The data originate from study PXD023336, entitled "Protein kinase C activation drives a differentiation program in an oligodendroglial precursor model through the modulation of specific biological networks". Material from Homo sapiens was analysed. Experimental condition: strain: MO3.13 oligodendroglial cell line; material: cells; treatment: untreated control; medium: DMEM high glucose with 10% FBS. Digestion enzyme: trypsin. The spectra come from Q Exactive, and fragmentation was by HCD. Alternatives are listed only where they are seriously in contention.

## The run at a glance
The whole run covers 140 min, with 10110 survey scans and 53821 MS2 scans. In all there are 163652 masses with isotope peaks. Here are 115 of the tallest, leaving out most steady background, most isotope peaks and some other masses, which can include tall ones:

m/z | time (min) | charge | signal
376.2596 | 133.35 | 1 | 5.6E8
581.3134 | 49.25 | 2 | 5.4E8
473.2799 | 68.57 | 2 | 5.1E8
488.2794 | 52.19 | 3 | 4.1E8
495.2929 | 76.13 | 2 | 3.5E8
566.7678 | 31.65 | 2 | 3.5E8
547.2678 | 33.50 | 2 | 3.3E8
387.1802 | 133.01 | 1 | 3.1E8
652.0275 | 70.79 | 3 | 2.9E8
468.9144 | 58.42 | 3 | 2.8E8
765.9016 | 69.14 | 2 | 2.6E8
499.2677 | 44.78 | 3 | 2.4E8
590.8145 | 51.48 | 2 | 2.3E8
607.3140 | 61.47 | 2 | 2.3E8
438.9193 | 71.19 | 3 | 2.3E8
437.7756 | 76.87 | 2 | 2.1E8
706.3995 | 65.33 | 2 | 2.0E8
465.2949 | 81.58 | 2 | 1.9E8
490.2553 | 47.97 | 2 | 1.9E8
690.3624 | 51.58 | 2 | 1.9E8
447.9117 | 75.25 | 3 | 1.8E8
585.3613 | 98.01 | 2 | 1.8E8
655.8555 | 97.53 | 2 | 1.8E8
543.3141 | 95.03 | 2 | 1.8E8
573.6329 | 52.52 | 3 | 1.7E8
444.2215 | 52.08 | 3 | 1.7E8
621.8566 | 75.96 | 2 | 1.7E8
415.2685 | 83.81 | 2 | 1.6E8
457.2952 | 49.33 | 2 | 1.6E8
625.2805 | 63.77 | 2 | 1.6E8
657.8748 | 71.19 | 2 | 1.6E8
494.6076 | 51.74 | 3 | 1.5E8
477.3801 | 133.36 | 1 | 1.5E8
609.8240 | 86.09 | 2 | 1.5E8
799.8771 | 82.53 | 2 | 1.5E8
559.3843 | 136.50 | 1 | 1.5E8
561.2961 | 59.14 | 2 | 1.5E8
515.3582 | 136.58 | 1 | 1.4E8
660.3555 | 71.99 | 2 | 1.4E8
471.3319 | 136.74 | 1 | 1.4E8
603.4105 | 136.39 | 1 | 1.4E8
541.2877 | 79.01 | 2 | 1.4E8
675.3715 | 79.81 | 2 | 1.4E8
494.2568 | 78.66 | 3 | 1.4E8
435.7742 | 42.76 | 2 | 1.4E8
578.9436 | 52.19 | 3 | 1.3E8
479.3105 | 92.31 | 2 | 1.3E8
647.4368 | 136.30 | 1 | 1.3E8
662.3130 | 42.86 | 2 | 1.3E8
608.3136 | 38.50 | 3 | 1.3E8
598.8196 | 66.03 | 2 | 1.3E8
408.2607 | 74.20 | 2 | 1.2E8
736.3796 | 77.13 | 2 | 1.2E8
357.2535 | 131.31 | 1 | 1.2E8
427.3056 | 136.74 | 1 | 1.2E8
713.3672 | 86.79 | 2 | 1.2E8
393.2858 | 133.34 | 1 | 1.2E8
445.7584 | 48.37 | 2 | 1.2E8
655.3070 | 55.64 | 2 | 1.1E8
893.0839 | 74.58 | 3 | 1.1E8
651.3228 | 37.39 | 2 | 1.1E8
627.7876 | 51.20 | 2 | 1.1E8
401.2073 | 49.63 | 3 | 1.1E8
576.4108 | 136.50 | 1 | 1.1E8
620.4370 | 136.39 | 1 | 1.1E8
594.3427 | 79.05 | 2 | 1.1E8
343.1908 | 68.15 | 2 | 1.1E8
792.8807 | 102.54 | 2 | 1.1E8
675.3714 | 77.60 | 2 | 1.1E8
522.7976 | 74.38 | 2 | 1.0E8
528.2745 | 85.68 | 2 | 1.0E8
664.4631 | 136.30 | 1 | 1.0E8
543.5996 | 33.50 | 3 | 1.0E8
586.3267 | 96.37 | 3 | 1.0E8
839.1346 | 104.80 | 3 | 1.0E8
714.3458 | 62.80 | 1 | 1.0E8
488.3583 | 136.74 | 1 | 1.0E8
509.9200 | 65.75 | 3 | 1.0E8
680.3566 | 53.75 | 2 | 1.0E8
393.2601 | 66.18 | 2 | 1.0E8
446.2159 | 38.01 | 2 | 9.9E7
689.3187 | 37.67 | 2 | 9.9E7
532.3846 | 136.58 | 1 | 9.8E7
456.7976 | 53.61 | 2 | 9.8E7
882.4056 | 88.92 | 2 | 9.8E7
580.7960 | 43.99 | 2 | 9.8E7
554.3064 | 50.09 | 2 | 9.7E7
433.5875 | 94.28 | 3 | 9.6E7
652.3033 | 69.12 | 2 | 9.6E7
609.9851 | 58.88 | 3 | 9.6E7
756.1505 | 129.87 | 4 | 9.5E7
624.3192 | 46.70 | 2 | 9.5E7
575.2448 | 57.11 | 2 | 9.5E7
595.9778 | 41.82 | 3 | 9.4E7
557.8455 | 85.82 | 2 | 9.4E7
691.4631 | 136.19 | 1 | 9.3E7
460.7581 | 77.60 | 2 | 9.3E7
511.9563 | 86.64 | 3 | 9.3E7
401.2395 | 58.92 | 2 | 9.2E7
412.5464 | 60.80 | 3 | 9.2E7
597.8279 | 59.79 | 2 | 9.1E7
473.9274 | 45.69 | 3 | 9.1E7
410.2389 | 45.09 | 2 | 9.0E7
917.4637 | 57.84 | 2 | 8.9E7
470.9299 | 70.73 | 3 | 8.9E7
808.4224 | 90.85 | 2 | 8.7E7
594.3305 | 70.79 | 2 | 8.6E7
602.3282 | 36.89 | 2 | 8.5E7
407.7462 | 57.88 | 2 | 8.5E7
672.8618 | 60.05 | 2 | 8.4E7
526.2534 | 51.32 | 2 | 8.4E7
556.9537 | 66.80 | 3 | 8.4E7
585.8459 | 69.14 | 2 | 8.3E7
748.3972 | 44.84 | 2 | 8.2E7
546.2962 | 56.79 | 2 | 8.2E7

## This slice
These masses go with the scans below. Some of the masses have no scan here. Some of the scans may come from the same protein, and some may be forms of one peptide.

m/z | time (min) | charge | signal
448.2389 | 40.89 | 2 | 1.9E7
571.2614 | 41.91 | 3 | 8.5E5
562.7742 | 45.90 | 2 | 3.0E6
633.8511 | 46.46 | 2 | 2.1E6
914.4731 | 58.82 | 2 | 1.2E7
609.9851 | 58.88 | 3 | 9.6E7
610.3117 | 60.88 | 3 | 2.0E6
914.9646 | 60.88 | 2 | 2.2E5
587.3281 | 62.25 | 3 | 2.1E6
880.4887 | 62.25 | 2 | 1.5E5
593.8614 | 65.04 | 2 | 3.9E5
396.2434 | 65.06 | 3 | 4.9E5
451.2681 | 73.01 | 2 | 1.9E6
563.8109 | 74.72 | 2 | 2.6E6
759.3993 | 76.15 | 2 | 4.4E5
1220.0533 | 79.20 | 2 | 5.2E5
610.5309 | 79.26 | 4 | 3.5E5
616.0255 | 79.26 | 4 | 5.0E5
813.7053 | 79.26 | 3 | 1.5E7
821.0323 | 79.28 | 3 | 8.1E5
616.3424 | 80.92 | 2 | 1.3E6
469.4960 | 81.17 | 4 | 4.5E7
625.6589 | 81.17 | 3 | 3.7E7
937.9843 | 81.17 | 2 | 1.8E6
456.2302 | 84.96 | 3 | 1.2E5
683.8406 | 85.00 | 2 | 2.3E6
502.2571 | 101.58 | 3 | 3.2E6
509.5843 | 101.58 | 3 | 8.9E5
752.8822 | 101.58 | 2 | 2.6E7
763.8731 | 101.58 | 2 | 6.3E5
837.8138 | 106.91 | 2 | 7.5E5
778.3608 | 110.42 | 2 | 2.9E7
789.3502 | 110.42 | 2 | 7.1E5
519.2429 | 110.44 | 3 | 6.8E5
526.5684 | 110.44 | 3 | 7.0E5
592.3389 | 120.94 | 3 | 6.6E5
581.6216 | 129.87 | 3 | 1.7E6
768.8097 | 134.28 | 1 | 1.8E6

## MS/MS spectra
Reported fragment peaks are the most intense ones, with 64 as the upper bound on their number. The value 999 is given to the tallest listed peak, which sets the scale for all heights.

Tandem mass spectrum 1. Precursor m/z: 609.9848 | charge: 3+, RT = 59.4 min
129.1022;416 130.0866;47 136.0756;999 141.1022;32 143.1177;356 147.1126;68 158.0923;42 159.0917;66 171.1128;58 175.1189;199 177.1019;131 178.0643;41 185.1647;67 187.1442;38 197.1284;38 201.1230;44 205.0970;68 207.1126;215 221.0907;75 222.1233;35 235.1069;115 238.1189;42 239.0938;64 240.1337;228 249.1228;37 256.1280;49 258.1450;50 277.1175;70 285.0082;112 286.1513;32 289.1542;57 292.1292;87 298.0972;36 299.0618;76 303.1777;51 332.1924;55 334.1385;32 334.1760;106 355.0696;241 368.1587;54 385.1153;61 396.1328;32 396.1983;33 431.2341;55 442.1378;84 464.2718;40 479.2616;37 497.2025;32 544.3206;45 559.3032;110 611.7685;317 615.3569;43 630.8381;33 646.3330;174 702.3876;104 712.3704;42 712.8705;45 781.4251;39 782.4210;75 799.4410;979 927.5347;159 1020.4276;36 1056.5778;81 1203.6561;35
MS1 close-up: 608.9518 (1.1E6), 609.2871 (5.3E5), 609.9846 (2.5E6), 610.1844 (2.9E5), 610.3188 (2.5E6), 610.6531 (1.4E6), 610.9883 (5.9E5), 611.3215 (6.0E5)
Identified fragments:
175.12,y1
303.18,y2
431.23,y3
544.32,y4
615.36,y5
702.39,y6
799.44,y7
927.53,y8
464.27,y8 2+
1056.58,y9
1203.66,y10
630.84,y11 2+
712.37,y12 2+
171.11,b2
334.18,b3
158.09,y1-NH3
286.15,y2-NH3
781.43,y7-H2O
782.42,y7-NH3
143.12,a2
177.10,internal GF-CO
205.10,internal GF
207.11,internal YA-CO
221.09,internal YG
235.11,internal YA
238.12,internal PSA-H2O
240.13,internal EK-H2O
249.12,internal FE-CO
256.13,internal PSA
258.15,internal EK
277.12,internal FE
292.13,internal AYG
334.14,internal GFE
368.16,internal YGF
497.20,internal YGFE
136.08,imm(Y)
712.87,y12 2+ isotope
Peptide candidates:
* GIYAYGFEKPSAIQQR [99%]

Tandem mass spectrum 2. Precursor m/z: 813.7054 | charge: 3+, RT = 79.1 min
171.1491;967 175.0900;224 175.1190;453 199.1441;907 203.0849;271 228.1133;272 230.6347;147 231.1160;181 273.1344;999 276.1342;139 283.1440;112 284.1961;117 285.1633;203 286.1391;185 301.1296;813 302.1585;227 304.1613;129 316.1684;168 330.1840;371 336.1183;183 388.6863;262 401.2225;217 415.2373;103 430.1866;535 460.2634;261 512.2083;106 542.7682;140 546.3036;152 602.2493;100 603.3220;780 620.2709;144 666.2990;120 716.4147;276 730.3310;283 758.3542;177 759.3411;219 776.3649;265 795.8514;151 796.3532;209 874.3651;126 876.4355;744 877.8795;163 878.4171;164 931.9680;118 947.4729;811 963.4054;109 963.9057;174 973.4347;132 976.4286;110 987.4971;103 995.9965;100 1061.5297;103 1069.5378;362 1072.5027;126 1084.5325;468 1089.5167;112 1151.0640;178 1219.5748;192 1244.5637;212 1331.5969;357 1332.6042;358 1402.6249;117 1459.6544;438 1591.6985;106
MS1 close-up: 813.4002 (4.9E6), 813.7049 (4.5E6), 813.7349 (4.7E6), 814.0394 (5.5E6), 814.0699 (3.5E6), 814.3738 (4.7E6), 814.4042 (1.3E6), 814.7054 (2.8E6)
Identified fragments:
175.12,y1
546.30,y5
603.32,y6
876.44,y8
947.47,y9
1084.53,y10
542.77,y10 2+
1244.56,y11
1331.60,y12
666.30,y12 2+
1402.62,y13
1459.65,y14
730.33,y14 2+
795.85,y15 2+
963.41,y18 2+
199.14,b2
330.18,b3
401.22,b4
171.15,a2
175.09,internal MA-CO
203.08,internal MA
231.12,internal VM
286.14,internal LGD
316.17,internal MAL
336.12,internal GDY
415.24,internal VMAL
796.35,y15 2+ isotope
963.91,y18 2+ isotope
1332.60,y12 isotope
Peptide candidates:
* VVMALGDYMGASC[+57.0215]HAC[+57.0215]IGGTNVR [99%]

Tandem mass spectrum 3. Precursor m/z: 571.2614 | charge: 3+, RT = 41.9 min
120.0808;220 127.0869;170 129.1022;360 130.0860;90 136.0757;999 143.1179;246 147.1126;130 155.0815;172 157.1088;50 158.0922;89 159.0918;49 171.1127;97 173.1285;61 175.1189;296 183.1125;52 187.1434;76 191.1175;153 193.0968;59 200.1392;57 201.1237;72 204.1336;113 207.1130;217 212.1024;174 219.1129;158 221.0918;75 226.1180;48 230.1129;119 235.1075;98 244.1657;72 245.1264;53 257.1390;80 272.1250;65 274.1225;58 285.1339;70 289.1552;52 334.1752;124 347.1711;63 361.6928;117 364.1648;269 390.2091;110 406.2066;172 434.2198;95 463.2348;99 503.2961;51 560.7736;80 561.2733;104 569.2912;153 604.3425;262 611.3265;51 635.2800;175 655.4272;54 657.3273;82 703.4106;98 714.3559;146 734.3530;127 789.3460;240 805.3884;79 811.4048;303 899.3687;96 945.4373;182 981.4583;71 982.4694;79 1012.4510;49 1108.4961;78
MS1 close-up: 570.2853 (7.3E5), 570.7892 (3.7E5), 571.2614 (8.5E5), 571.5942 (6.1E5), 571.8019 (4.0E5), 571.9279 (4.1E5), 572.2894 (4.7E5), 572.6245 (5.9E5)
Identified fragments:
175.12,y1
434.22,y3
789.35,y6
945.44,y8
1108.50,y9
155.08,b2
212.10,b3
157.11,y1-H2O
158.09,y1-NH3
127.09,a2
136.08,imm(Y)
Peptide candidates:
* GPGYTQYGVSMHC[+57.0215]VR [99%]
Another precursor seems to contribute: GIYAVGDVC[+57.0215]GK, charge 2, m/z 569.78; its peaks: y1 147.11, b2 171.11, y2 204.13, b3 334.18, y3 364.16, y4 463.23, y6 635.28, y7 734.35, y8 805.39

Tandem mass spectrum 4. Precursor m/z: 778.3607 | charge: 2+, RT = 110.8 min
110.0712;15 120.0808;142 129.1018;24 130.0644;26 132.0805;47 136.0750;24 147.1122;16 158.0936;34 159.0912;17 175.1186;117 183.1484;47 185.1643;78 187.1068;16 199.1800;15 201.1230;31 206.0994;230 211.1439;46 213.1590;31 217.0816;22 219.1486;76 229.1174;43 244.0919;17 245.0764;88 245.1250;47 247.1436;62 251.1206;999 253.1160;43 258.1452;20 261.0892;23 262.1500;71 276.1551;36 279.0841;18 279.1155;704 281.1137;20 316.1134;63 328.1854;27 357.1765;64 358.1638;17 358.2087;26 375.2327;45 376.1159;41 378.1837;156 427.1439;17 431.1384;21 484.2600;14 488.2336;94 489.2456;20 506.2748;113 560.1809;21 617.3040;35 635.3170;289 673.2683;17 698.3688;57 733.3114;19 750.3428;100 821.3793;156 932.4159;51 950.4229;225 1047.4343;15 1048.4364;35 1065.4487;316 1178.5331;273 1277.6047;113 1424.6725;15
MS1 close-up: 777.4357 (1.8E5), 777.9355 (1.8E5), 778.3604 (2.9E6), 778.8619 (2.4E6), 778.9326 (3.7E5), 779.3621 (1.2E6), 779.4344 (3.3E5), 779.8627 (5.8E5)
Identified fragments:
175.12,y1
262.15,y2
375.23,y3
506.27,y4
635.32,y5
750.34,y6
821.38,y7
950.42,y8
1065.45,y9
1178.53,y10
1277.60,y11
1424.67,y12
279.12,b2
378.18,b3
158.09,y1-NH3
245.13,y2-NH3
358.21,y3-NH3
489.25,y4-NH3
617.30,y5-H2O
733.31,y6-NH3
932.42,y8-H2O
1047.43,y9-H2O
251.12,a2
185.16,internal VL-CO
201.12,internal LS
213.16,internal VL
217.08,internal DE-CO
219.15,internal FV-CO
229.12,internal LD
245.08,internal DE
247.14,internal FV
261.09,internal EM
316.11,internal DEA
328.19,internal VLD
376.12,internal DEM
431.14,internal DEAD
120.08,imm(F)
Peptide candidates:
* MFVLDEADEMLSR [99%]

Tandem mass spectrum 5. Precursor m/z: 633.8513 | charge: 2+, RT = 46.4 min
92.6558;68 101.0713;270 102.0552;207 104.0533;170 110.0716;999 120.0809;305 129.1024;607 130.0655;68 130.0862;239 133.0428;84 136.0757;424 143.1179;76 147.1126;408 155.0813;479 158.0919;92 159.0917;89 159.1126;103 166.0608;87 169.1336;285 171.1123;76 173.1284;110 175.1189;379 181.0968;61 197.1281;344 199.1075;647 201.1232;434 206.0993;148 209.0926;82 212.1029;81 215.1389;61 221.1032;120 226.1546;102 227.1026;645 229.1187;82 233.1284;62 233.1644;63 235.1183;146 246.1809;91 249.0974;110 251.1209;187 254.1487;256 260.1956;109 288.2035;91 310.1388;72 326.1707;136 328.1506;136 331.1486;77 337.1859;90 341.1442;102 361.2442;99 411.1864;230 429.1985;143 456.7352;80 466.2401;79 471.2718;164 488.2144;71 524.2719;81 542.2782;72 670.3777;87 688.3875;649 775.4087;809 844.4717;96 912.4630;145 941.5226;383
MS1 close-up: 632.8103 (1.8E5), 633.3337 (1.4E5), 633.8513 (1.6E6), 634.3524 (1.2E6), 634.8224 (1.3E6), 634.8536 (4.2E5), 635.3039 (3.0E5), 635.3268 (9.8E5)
Identified fragments:
147.11,y1
260.20,y2
361.24,y3
688.39,y6
844.47,y8
941.52,y9
471.27,y9 2+
197.13,b2
326.17,b3
129.10,y1-H2O
130.09,y1-NH3
670.38,y6-H2O
169.13,a2
254.15,internal PGV
310.14,internal PTE-H2O
328.15,internal PTE
429.20,internal PTET
542.28,internal PTETI
102.06,imm(E)
Peptide candidates:
* VPEPGVPTETIK [99%]

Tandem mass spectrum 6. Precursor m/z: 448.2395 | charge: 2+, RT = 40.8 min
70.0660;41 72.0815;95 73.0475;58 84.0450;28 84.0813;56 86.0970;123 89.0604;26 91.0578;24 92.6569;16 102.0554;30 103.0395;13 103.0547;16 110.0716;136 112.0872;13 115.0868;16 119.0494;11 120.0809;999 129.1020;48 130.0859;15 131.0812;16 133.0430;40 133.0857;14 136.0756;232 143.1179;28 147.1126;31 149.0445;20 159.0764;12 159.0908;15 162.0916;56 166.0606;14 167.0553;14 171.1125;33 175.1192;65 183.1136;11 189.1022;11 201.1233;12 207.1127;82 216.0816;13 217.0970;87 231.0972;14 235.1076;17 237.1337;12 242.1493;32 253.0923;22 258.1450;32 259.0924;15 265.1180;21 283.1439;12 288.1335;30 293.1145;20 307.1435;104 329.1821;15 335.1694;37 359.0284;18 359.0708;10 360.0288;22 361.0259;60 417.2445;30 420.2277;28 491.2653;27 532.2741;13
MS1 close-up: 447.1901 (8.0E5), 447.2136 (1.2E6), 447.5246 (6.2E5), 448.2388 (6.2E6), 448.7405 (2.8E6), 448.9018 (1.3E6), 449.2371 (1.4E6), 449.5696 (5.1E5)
Identified fragments:
147.11,y1
307.14,y2
420.23,y3
491.27,y4
235.11,b2
129.10,y1-H2O
130.09,y1-NH3
217.10,b2-H2O
288.13,b3-H2O
207.11,a2
131.08,internal SA-CO
143.12,internal AV-CO
159.08,internal SA
171.11,internal AV
242.15,internal AVA
258.15,internal SAV
329.18,internal SAVA
72.08,imm(V)
84.08,imm(K-NH3)
86.10,imm(L/I)
120.08,imm(F)
133.04,imm(C(cam))
Peptide candidates:
* FSAVALC[+57.0215]K [70%]

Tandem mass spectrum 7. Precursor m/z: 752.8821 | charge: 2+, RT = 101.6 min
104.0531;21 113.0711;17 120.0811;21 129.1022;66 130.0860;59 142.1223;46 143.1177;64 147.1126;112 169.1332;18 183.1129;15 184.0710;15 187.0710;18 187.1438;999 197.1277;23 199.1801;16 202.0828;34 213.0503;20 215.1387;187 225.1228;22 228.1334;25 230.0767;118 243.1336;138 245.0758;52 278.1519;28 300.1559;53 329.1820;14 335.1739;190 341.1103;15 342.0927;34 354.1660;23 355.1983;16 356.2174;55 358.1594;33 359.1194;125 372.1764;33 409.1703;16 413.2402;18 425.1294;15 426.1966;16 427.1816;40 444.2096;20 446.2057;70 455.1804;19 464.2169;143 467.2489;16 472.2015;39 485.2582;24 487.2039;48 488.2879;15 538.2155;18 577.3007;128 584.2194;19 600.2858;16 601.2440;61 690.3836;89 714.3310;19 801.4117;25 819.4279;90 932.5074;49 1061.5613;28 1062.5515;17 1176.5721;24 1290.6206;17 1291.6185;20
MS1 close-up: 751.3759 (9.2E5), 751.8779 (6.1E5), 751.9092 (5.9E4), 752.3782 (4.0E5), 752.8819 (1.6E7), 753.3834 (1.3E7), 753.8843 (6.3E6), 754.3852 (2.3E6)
Identified fragments:
147.11,y1
278.15,y2
335.17,y3
464.22,y4
577.30,y5
690.38,y6
819.43,y7
932.51,y8
1061.56,y9
1176.57,y10
1290.62,y11
215.14,b2
329.18,b3
444.21,b4
129.10,y1-H2O
130.09,y1-NH3
446.21,y4-H2O
801.41,y7-H2O
197.13,b2-H2O
426.20,b4-H2O
427.18,b4-NH3
187.14,a2
187.07,internal EG
202.08,internal ND-CO
225.12,internal EL-H2O
228.13,internal LN
230.08,internal ND
243.13,internal EL
245.08,internal DE
300.16,internal IEG
341.11,internal NDE-H2O
354.17,internal ELE-H2O
356.22,internal LEI
358.16,internal DEL
359.12,internal NDE
372.18,internal ELE
413.24,internal IIEG
472.20,internal LNDE
485.26,internal ELEI
487.20,internal DELE
104.05,imm(M)
1291.62,y11 isotope
Peptide candidates:
* TLNDELEIIEGMK [99%]

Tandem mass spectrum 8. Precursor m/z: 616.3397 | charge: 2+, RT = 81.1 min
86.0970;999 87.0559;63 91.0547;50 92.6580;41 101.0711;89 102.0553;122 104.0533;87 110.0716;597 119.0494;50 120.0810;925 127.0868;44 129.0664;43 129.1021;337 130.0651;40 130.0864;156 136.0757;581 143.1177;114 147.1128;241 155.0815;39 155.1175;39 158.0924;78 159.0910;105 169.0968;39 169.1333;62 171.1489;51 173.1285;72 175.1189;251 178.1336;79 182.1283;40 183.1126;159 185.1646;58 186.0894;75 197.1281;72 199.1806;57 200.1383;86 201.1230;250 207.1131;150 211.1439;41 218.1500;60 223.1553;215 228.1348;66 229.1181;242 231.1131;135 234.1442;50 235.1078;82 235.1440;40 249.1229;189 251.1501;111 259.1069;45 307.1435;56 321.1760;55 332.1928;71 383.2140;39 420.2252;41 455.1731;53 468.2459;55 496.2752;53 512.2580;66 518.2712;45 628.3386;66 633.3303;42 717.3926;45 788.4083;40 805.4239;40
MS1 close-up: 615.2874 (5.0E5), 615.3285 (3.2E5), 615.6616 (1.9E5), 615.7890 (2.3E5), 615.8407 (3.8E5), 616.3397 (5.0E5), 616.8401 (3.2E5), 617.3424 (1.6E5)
Identified fragments:
147.11,y1
234.14,y2
321.18,y3
468.25,y4
251.15,b2
129.10,y1-H2O
130.09,y1-NH3
633.33,b6-H2O
223.16,a2
201.12,internal LD-CO
207.11,internal FS-CO
229.12,internal LD
235.11,internal FS
86.10,imm(L/I)
110.07,imm(H)
120.08,imm(F)
Peptide candidates:
* HLDALTLFSSK [99%]

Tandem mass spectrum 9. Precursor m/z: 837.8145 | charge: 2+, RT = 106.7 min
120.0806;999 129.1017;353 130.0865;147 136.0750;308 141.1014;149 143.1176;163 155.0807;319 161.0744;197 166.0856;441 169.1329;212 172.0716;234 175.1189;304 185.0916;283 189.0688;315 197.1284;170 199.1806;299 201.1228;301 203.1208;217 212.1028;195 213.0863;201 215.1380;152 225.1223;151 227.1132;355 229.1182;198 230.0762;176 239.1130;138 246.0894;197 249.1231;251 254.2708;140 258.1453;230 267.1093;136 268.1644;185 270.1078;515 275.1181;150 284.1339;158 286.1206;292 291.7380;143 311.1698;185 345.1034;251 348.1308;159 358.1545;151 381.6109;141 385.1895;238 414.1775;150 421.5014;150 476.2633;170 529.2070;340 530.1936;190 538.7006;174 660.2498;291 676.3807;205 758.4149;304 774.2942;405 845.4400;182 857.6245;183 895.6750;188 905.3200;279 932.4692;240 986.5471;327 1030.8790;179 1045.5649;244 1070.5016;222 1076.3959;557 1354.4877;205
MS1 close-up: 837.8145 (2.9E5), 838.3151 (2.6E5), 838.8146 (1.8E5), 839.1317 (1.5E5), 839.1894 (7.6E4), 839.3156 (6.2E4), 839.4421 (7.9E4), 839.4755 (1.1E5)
Identified fragments:
166.09,y1
213.09,b2
270.11,b3
529.21,b6
660.25,b7
774.29,b9
905.32,b10
1076.40,b13
185.09,a2
172.07,internal GGG
246.09,internal GMG
286.12,internal PGM
414.18,internal PGMGA
120.08,imm(F)
Peptide candidates:
* DPGMGAMGGMGGGMGGGMF [90%]

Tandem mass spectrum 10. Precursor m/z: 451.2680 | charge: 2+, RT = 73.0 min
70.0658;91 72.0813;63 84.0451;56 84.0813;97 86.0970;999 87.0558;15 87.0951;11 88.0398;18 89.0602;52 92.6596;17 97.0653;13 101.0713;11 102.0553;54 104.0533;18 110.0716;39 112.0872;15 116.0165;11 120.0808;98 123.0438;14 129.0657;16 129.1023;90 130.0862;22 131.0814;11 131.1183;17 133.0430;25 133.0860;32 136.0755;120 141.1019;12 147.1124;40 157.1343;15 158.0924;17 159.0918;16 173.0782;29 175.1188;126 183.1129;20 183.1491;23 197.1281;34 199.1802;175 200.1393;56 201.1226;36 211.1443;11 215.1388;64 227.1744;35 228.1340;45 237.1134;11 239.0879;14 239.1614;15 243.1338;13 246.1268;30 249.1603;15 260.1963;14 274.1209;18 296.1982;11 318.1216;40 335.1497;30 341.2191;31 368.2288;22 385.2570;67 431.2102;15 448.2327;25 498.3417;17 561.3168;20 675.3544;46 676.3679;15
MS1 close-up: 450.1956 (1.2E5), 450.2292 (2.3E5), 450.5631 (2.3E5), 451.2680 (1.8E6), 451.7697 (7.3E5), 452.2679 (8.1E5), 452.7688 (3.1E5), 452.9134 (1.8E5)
Identified fragments:
175.12,y1
335.15,y2
448.23,y3
561.32,y4
675.35,y5
227.17,b2
341.22,b3
158.09,y1-NH3
318.12,y2-NH3
431.21,y3-NH3
199.18,a2
200.14,internal LN-CO
228.13,internal LN
246.13,internal LC[+57.0215]-CO
274.12,internal LC[+57.0215]
86.10,imm(L/I)
87.06,imm(N)
112.09,imm(R-NH3)
133.04,imm(C(cam))
Peptide candidates:
* LLNLLC[+57.0215]R [99%]

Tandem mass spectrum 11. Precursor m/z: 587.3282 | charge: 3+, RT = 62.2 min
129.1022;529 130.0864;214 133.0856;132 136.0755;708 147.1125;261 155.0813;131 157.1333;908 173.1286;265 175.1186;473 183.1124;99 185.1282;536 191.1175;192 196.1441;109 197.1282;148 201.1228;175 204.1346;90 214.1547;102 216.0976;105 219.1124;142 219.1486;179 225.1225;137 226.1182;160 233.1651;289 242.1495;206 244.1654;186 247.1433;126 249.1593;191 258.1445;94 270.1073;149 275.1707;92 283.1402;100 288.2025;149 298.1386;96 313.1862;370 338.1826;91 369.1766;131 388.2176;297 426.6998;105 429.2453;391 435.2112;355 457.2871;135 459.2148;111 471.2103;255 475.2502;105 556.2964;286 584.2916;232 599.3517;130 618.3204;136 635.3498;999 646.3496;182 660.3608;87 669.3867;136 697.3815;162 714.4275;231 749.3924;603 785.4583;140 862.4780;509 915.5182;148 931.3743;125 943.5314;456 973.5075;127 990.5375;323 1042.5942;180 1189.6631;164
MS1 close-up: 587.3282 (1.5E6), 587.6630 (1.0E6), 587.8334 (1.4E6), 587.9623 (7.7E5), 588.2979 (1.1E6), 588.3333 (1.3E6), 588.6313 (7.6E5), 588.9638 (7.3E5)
Identified fragments:
147.11,y1
244.17,y2
457.29,y4
714.43,y7
785.46,y8
943.53,y10
1042.59,y11
1189.66,y12
185.13,b2
129.10,y1-H2O
130.09,y1-NH3
157.13,a2
258.14,internal VGT
Peptide candidates:
* LAADTVFVGTAGTVGRPK [99%]

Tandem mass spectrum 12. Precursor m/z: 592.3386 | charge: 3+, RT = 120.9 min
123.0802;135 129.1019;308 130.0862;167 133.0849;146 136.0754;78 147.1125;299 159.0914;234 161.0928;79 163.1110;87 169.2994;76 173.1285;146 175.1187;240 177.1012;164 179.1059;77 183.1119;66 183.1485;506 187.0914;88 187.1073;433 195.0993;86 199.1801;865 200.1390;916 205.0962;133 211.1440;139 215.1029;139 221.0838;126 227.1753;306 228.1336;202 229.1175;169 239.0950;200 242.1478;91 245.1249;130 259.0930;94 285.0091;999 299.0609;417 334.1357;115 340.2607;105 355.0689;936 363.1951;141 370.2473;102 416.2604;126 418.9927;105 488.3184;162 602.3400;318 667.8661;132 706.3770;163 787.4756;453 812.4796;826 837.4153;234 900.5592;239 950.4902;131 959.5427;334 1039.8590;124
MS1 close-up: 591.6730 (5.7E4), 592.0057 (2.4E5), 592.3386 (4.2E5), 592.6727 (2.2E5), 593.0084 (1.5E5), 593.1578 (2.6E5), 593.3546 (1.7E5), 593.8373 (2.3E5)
Identified fragments:
175.12,y1
363.20,y3
706.38,y6
837.42,y7
950.49,y8
227.18,b2
340.26,b3
245.12,y2-NH3
199.18,a2
Peptide candidates:
* LLLLDKELMETLTSR [99%]

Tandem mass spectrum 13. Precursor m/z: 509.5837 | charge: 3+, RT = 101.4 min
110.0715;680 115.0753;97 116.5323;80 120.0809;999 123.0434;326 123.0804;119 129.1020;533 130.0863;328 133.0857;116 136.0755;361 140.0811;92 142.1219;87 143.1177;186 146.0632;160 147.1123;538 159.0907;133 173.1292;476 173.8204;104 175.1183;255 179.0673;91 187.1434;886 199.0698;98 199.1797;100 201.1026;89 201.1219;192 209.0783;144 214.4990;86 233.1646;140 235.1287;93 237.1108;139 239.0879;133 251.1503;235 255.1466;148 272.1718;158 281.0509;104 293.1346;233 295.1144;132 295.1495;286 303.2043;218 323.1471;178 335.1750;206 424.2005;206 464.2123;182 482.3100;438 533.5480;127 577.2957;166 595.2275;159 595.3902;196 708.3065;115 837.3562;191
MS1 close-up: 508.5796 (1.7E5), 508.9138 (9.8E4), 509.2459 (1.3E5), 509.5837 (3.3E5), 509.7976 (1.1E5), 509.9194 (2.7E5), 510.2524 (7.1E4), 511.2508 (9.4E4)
Against scan 7, the neutral mass is about 21.98 Da heavier. Shared peaks include scan 7's y1, y3, y4 and y5.
Identified fragments:
147.11,y1
335.18,y3
464.21,y4
577.30,y5
595.23,b5
708.31,b6
837.36,b7
129.10,y1-H2O
130.09,y1-NH3
187.14,a2
Peptide candidates:
* TLNDELEIIEGMK + a sodium ion in place of a proton (+21.982 Da) (site open) [90%]

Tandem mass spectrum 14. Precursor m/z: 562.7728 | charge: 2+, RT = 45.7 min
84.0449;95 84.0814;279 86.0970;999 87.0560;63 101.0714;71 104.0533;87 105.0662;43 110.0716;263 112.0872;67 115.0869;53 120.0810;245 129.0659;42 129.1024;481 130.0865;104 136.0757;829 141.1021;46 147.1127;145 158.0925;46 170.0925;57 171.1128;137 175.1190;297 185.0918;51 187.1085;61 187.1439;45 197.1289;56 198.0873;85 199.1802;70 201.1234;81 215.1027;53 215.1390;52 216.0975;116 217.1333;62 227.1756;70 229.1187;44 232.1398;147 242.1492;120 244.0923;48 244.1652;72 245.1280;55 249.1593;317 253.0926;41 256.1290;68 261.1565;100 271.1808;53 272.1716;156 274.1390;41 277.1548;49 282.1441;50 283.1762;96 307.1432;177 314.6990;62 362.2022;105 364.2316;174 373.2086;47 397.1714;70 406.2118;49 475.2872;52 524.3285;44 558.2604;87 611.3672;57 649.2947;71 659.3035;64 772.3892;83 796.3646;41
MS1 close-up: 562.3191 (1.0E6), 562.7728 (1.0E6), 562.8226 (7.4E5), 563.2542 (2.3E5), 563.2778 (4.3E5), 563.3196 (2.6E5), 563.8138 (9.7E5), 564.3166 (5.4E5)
Identified fragments:
147.11,y1
307.14,y2
406.21,y3
649.29,y6
796.36,y7
216.10,b3
129.10,y1-H2O
130.09,y1-NH3
198.09,b3-H2O
87.06,a2
244.09,internal GGE
84.04,imm(E-H2O)
84.08,imm(K-NH3)
86.10,imm(L/I)
120.08,imm(F)
Peptide candidates:
* GGTLFGGEVC[+57.0215]K [99%]

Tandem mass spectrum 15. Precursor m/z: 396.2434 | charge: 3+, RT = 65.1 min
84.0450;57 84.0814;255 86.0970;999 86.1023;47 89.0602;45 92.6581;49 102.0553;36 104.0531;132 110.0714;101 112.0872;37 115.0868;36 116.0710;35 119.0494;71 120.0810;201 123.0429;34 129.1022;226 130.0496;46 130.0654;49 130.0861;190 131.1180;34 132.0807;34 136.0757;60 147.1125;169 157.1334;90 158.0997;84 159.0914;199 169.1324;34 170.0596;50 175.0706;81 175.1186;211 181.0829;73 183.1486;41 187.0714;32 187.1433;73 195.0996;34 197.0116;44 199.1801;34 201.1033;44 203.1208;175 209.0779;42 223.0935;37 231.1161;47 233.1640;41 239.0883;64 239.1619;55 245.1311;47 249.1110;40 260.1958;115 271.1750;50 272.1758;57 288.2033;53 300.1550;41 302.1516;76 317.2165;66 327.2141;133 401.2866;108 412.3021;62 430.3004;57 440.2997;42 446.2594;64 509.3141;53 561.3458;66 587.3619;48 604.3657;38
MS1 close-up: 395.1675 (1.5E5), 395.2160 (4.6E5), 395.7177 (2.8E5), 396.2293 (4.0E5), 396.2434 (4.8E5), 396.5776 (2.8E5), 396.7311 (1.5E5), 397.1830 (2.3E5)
Identified fragments:
147.11,y1
260.20,y2
446.26,y4
327.21,b3
440.30,b4
129.10,y1-H2O
130.09,y1-NH3
271.18,y5-H2O 2+
509.31,b5-H2O
412.30,a4
300.16,internal LGE
84.05,imm(E-H2O)
84.08,imm(K-NH3)
86.10,imm(L/I)
102.06,imm(E)
112.09,imm(R-NH3)
Peptide candidates:
* RLGLSTLGELK [99%]

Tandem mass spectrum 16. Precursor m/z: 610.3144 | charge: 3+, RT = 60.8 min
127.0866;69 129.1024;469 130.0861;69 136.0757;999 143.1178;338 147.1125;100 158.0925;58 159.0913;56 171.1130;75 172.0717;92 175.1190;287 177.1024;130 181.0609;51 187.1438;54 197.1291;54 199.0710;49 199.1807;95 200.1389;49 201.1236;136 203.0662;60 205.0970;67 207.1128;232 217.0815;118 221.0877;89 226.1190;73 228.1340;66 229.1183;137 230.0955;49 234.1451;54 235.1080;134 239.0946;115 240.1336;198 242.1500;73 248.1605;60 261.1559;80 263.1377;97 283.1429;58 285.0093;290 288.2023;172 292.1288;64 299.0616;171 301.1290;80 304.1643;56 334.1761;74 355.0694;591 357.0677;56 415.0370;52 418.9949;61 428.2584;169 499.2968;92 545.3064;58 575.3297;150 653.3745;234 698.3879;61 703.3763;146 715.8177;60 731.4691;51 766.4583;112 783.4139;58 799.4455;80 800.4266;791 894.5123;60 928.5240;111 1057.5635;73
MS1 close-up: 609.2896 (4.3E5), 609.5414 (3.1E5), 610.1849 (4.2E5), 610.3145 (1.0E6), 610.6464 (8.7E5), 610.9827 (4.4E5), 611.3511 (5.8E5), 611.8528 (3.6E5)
Compared with scan 1, this peptide measures about 0.99 Da heavier. Shared peaks include scan 1's b2, b3 and y1. Shifted by that mass: scan 1's y2 to 304.16, y4 to 545.31, y6 to 703.38, y7 to 800.43, y8 to 928.52.
Identified fragments:
175.12,y1
304.16,y2
545.31,y4
703.38,y6
800.43,y7
928.52,y8
1057.56,y9
171.11,b2
334.18,b3
158.09,y1-NH3
143.12,a2
292.13,internal AYG
136.08,imm(Y)
Peptide candidates:
* GIYAYGFEKPSAIQQ[+0.9840]R [85%]
* GIYAYGFEKPSAIQ[+0.9840]QR [10%]

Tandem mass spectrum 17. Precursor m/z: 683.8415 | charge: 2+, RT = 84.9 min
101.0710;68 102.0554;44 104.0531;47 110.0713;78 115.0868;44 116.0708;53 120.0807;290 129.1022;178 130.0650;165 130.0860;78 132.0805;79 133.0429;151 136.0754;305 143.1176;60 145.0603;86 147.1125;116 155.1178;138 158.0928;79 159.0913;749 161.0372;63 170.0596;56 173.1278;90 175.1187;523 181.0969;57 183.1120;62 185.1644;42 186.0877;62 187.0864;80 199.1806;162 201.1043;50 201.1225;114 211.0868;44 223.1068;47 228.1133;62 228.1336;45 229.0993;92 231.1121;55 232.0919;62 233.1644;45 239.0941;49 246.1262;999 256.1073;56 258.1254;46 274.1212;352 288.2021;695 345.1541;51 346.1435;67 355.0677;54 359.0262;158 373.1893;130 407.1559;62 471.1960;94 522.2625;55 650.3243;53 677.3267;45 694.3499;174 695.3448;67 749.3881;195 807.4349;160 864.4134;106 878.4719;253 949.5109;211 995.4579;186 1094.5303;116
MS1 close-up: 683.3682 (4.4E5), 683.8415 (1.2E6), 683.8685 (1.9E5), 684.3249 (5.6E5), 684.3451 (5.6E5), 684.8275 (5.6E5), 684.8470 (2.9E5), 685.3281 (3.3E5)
Identified fragments:
175.12,y1
288.20,y2
694.35,y5
807.43,y6
878.47,y7
949.51,y8
145.06,b2
232.09,b3
158.09,y1-NH3
677.33,y5-NH3
471.20,b5-H2O
345.15,internal SWA
407.16,internal YQD
101.07,imm(Q)
136.08,imm(Y)
159.09,imm(W)
Peptide candidates:
* SGSWAAIYQDIR [99%]

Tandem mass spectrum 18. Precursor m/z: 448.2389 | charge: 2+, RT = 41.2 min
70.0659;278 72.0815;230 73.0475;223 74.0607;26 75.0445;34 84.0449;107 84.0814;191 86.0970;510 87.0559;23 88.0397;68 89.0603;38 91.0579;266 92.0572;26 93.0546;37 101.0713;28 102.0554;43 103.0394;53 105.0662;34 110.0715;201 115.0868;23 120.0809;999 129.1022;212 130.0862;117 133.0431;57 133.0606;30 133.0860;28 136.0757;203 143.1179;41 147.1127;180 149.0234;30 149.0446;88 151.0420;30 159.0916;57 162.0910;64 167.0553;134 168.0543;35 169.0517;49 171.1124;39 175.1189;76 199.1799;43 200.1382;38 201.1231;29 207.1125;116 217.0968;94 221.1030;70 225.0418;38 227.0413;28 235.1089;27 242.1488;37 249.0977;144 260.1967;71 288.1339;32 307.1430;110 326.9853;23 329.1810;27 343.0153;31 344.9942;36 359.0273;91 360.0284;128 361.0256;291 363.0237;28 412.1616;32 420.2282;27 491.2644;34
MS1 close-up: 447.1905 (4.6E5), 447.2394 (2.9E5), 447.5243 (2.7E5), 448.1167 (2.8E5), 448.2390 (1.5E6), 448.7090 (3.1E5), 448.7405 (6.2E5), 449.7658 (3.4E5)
Identified fragments:
147.11,y1
307.14,y2
420.23,y3
491.26,y4
235.11,b2
129.10,y1-H2O
130.09,y1-NH3
217.10,b2-H2O
288.13,b3-H2O
207.11,a2
242.15,internal AVA
329.18,internal SAVA
72.08,imm(V)
84.08,imm(K-NH3)
86.10,imm(L/I)
120.08,imm(F)
133.04,imm(C(cam))
Peptide candidates:
* FSAVALC[+57.0215]K [70%]

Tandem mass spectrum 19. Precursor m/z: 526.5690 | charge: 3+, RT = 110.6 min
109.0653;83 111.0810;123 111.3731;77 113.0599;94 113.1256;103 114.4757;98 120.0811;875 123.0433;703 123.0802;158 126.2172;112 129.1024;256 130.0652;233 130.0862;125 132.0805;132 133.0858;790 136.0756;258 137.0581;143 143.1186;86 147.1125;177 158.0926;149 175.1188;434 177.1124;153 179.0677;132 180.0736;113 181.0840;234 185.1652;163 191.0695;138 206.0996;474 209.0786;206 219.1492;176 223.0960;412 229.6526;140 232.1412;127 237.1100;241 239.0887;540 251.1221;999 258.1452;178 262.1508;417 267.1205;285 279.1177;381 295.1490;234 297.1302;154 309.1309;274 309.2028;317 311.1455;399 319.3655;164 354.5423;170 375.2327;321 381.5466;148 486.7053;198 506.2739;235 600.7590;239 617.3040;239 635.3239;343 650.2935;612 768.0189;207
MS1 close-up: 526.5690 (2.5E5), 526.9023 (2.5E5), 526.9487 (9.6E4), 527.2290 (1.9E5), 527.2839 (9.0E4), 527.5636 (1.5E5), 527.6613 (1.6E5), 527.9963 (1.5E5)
Relative to scan 4, this peptide measures about 21.98 Da heavier. Recurring here: that scan's b2, y1, y2, y3, y4 and y5.
Identified fragments:
175.12,y1
262.15,y2
375.23,y3
506.27,y4
635.32,y5
486.71,y8 2+
600.76,y10 2+
650.29,y11 2+
279.12,b2
158.09,y1-NH3
617.30,y5-H2O
251.12,a2
120.08,imm(F)
Peptide candidates:
* MFVLDEADEMLSR plus a sodium ion in place of a proton (+21.982 Da), site not determined [90%]

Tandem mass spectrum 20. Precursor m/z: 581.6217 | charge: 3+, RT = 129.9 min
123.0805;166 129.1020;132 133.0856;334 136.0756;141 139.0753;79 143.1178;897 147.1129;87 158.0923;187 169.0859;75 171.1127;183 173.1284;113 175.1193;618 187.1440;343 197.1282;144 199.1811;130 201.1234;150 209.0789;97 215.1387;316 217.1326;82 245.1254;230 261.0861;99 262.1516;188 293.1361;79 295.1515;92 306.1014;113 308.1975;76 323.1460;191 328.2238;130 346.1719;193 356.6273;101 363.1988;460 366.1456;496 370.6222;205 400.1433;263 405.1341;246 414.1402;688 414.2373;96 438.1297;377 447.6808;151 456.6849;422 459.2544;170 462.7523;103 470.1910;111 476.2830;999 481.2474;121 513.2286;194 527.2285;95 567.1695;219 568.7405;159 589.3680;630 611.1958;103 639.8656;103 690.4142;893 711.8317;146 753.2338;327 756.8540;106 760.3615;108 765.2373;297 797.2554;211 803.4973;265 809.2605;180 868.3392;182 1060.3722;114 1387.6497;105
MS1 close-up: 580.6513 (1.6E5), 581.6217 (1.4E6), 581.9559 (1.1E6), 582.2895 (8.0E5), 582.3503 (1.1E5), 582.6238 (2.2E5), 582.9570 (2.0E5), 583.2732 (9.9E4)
Identified fragments: no ion series assigned
Peptide candidates: not identified

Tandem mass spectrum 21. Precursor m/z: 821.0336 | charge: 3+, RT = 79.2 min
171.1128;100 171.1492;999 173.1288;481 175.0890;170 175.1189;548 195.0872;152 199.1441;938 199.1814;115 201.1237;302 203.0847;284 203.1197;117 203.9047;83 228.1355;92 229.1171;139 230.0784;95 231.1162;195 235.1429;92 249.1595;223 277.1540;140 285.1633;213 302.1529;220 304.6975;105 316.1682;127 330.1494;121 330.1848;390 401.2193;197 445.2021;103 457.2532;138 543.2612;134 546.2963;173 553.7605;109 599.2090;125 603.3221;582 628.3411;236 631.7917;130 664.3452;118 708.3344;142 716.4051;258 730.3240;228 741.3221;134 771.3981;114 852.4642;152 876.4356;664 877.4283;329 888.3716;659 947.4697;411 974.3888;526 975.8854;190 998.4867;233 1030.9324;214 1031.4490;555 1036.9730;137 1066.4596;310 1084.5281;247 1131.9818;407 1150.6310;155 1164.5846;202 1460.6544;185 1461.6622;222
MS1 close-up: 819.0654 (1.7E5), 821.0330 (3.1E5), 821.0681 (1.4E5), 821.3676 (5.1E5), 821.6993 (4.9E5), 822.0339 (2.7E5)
Against scan 2, this peptide measures about 21.98 Da heavier. Shared peaks include that scan's b4, y1, y5, y6, y8, y9, y10 and y14 2+. Shifted by that mass, divided by the ion's charge: that scan's y18 2+ to 974.39.
Identified fragments:
175.12,y1
546.30,y5
603.32,y6
716.41,y7
876.44,y8
947.47,y9
1084.53,y10
730.32,y14 2+
974.39,y18 2+
1030.93,y19 2+
1066.46,y20 2+
1131.98,y21 2+
199.14,b2
330.18,b3
401.22,b4
708.33,b7
171.15,a2
171.11,internal LG
175.09,internal MA-CO
203.08,internal MA
203.12,internal VM-CO
228.14,internal IGG
231.12,internal VM
302.15,internal VMA
316.17,internal MAL
Peptide candidates:
* VVMALGDYMGASC[+57.0215]HAC[+57.0215]IGGTNVR and a sodium ion in place of a proton (+21.982 Da), position not fixed by the fragments [90%]

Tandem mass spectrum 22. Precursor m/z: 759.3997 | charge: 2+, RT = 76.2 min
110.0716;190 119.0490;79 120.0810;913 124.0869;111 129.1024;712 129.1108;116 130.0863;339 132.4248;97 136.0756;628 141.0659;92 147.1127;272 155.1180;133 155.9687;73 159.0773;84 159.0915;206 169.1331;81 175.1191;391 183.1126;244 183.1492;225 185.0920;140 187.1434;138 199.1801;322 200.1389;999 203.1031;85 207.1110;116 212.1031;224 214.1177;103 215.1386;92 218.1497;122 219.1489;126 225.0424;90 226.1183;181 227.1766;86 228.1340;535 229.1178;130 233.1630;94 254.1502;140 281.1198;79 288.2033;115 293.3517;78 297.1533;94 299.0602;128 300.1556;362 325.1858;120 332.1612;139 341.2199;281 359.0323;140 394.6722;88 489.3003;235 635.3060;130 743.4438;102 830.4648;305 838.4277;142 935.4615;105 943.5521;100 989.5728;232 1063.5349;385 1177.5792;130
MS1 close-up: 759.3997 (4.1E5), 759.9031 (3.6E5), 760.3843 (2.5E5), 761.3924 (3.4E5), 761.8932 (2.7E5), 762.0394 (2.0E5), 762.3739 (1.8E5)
Identified fragments:
175.12,y1
288.20,y2
838.43,y6
1063.53,y8
1177.58,y9
228.13,b2
341.22,b3
200.14,a2
325.19,internal INP
136.08,imm(Y)
Peptide candidates:
* NLINPQMYQQLR [99%]

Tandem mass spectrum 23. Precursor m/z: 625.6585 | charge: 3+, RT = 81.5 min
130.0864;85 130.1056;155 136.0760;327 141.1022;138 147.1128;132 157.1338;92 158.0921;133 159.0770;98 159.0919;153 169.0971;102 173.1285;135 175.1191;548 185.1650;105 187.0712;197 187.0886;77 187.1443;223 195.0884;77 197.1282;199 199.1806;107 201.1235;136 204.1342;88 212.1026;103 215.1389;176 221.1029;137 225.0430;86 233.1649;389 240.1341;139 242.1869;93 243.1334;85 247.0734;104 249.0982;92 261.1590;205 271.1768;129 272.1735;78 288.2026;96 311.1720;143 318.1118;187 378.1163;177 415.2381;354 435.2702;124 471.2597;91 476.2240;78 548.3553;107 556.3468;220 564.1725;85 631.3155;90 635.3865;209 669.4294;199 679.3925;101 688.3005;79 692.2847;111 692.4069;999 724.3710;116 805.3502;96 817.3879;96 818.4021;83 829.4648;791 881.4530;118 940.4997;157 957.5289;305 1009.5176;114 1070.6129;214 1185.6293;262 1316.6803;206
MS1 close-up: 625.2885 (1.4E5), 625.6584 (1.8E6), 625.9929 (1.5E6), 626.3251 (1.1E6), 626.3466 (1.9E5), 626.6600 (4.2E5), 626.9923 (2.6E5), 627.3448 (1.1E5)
Identified fragments:
175.12,y1
288.20,y2
435.27,y3
548.36,y4
635.39,y5
692.41,y6
829.46,y7
415.24,y7 2+
957.53,y8
1070.61,y9
1185.63,y10
1316.68,y11
724.37,y12 2+
817.39,y14 2+
881.45,y15 2+
242.19,b2
805.35,b7
158.09,y1-NH3
271.18,y2-NH3
940.50,y8-NH3
141.10,b3-H2O 2+
159.08,internal GE-CO
173.13,internal SL-CO
187.07,internal GE
195.09,internal HG
201.12,internal SL
233.16,internal LF-CO
247.07,internal MD
261.16,internal LF
318.11,internal GEM
378.12,internal MMD
Peptide candidates:
* LKGEMMDLQHGSLFLR [99%]

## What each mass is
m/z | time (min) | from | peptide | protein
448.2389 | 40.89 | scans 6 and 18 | FSAVALC[+57.0215]K (uncertain) | -
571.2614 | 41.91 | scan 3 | GPGYTQYGVSMHC[+57.0215]VR | POLR1B
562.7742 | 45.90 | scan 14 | GGTLFGGEVC[+57.0215]K | TMPO
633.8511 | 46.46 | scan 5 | VPEPGVPTETIK | CDK6
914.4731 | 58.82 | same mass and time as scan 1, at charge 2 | GIYAYGFEKPSAIQQR | EIF4A1 (or a close relative)
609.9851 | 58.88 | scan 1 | GIYAYGFEKPSAIQQR | EIF4A1 (or a close relative)
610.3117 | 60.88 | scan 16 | GIYAYGFEKPSAIQQ[+0.9840]R (site uncertain) | EIF4A1 (or a close relative)
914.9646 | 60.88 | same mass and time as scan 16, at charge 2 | GIYAYGFEKPSAIQQ[+0.9840]R (site uncertain) | EIF4A1 (or a close relative)
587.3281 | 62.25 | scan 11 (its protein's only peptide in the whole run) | LAADTVFVGTAGTVGRPK | TSPYL5 (rests on one peptide)
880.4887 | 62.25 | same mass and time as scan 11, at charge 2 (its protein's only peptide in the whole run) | LAADTVFVGTAGTVGRPK | TSPYL5 (rests on one peptide)
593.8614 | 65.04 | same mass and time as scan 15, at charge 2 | RLGLSTLGELK | TPD52L2
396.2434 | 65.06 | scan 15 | RLGLSTLGELK | TPD52L2
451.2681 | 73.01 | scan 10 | LLNLLC[+57.0215]R | AAR2
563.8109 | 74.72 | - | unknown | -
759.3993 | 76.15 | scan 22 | NLINPQMYQQLR | MACF1
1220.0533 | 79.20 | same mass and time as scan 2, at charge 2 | VVMALGDYMGASC[+57.0215]HAC[+57.0215]IGGTNVR | EIF4A1
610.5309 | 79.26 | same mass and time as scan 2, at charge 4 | VVMALGDYMGASC[+57.0215]HAC[+57.0215]IGGTNVR | EIF4A1
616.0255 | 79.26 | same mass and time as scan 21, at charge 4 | VVMALGDYMGASC[+57.0215]HAC[+57.0215]IGGTNVR plus a sodium ion in place of a proton (+21.982 Da), site not determined | EIF4A1
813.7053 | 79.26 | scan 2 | VVMALGDYMGASC[+57.0215]HAC[+57.0215]IGGTNVR | EIF4A1
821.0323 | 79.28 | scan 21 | VVMALGDYMGASC[+57.0215]HAC[+57.0215]IGGTNVR with a sodium ion in place of a proton (+21.982 Da) (unlocalised) | EIF4A1
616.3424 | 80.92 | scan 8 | HLDALTLFSSK | MACF1
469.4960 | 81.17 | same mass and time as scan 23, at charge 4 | LKGEMMDLQHGSLFLR | LDHA
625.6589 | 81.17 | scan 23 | LKGEMMDLQHGSLFLR | LDHA
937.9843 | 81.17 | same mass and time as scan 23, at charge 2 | LKGEMMDLQHGSLFLR | LDHA
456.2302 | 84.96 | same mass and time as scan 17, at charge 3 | SGSWAAIYQDIR | PTPN1
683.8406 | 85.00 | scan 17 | SGSWAAIYQDIR | PTPN1
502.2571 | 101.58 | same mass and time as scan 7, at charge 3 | TLNDELEIIEGMK | HSPD1
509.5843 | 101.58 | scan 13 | TLNDELEIIEGMK plus a sodium ion in place of a proton (+21.982 Da), site not determined | HSPD1
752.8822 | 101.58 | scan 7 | TLNDELEIIEGMK | HSPD1
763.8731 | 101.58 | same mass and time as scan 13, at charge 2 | TLNDELEIIEGMK and a sodium ion in place of a proton (+21.982 Da), position not fixed by the fragments | HSPD1
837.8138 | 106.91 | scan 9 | DPGMGAMGGMGGGMGGGMF | HSPD1
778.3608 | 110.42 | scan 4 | MFVLDEADEMLSR | EIF4A1 (or a close relative)
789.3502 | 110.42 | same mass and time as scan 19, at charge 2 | MFVLDEADEMLSR with a sodium ion in place of a proton (+21.982 Da); the site is not settled | EIF4A1 (or a close relative)
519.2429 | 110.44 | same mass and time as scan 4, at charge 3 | MFVLDEADEMLSR | EIF4A1 (or a close relative)
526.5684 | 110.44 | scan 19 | MFVLDEADEMLSR with a sodium ion in place of a proton (+21.982 Da); the site is not settled | EIF4A1 (or a close relative)
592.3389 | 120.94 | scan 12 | LLLLDKELMETLTSR | MACF1
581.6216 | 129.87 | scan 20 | unknown | -
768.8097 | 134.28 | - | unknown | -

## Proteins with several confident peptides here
- Scans 1, 2, 4, 16, 19 and 21: 3 peptides of Eukaryotic initiation factor 4A-I (EIF4A1, P60842). These scans cover residues 46-61, 119-141 and 178-190 of its 406 residues. 2 of the peptides could also come from a close relative.
- Scans 7, 9 and 13: 2 peptides of 60 kDa heat shock protein, mitochondrial (HSPD1, P10809). These scans cover residues 206-218 and 555-573 of its 573 residues.
- Scans 8, 12 and 22: 3 peptides of Microtubule-actin cross-linking factor 1, isoforms 1/2/3/4/5 (MACF1, Q9UPN3). These scans cover residues 1607-1618, 1986-2000 and 3062-3072 of its 7388 residues.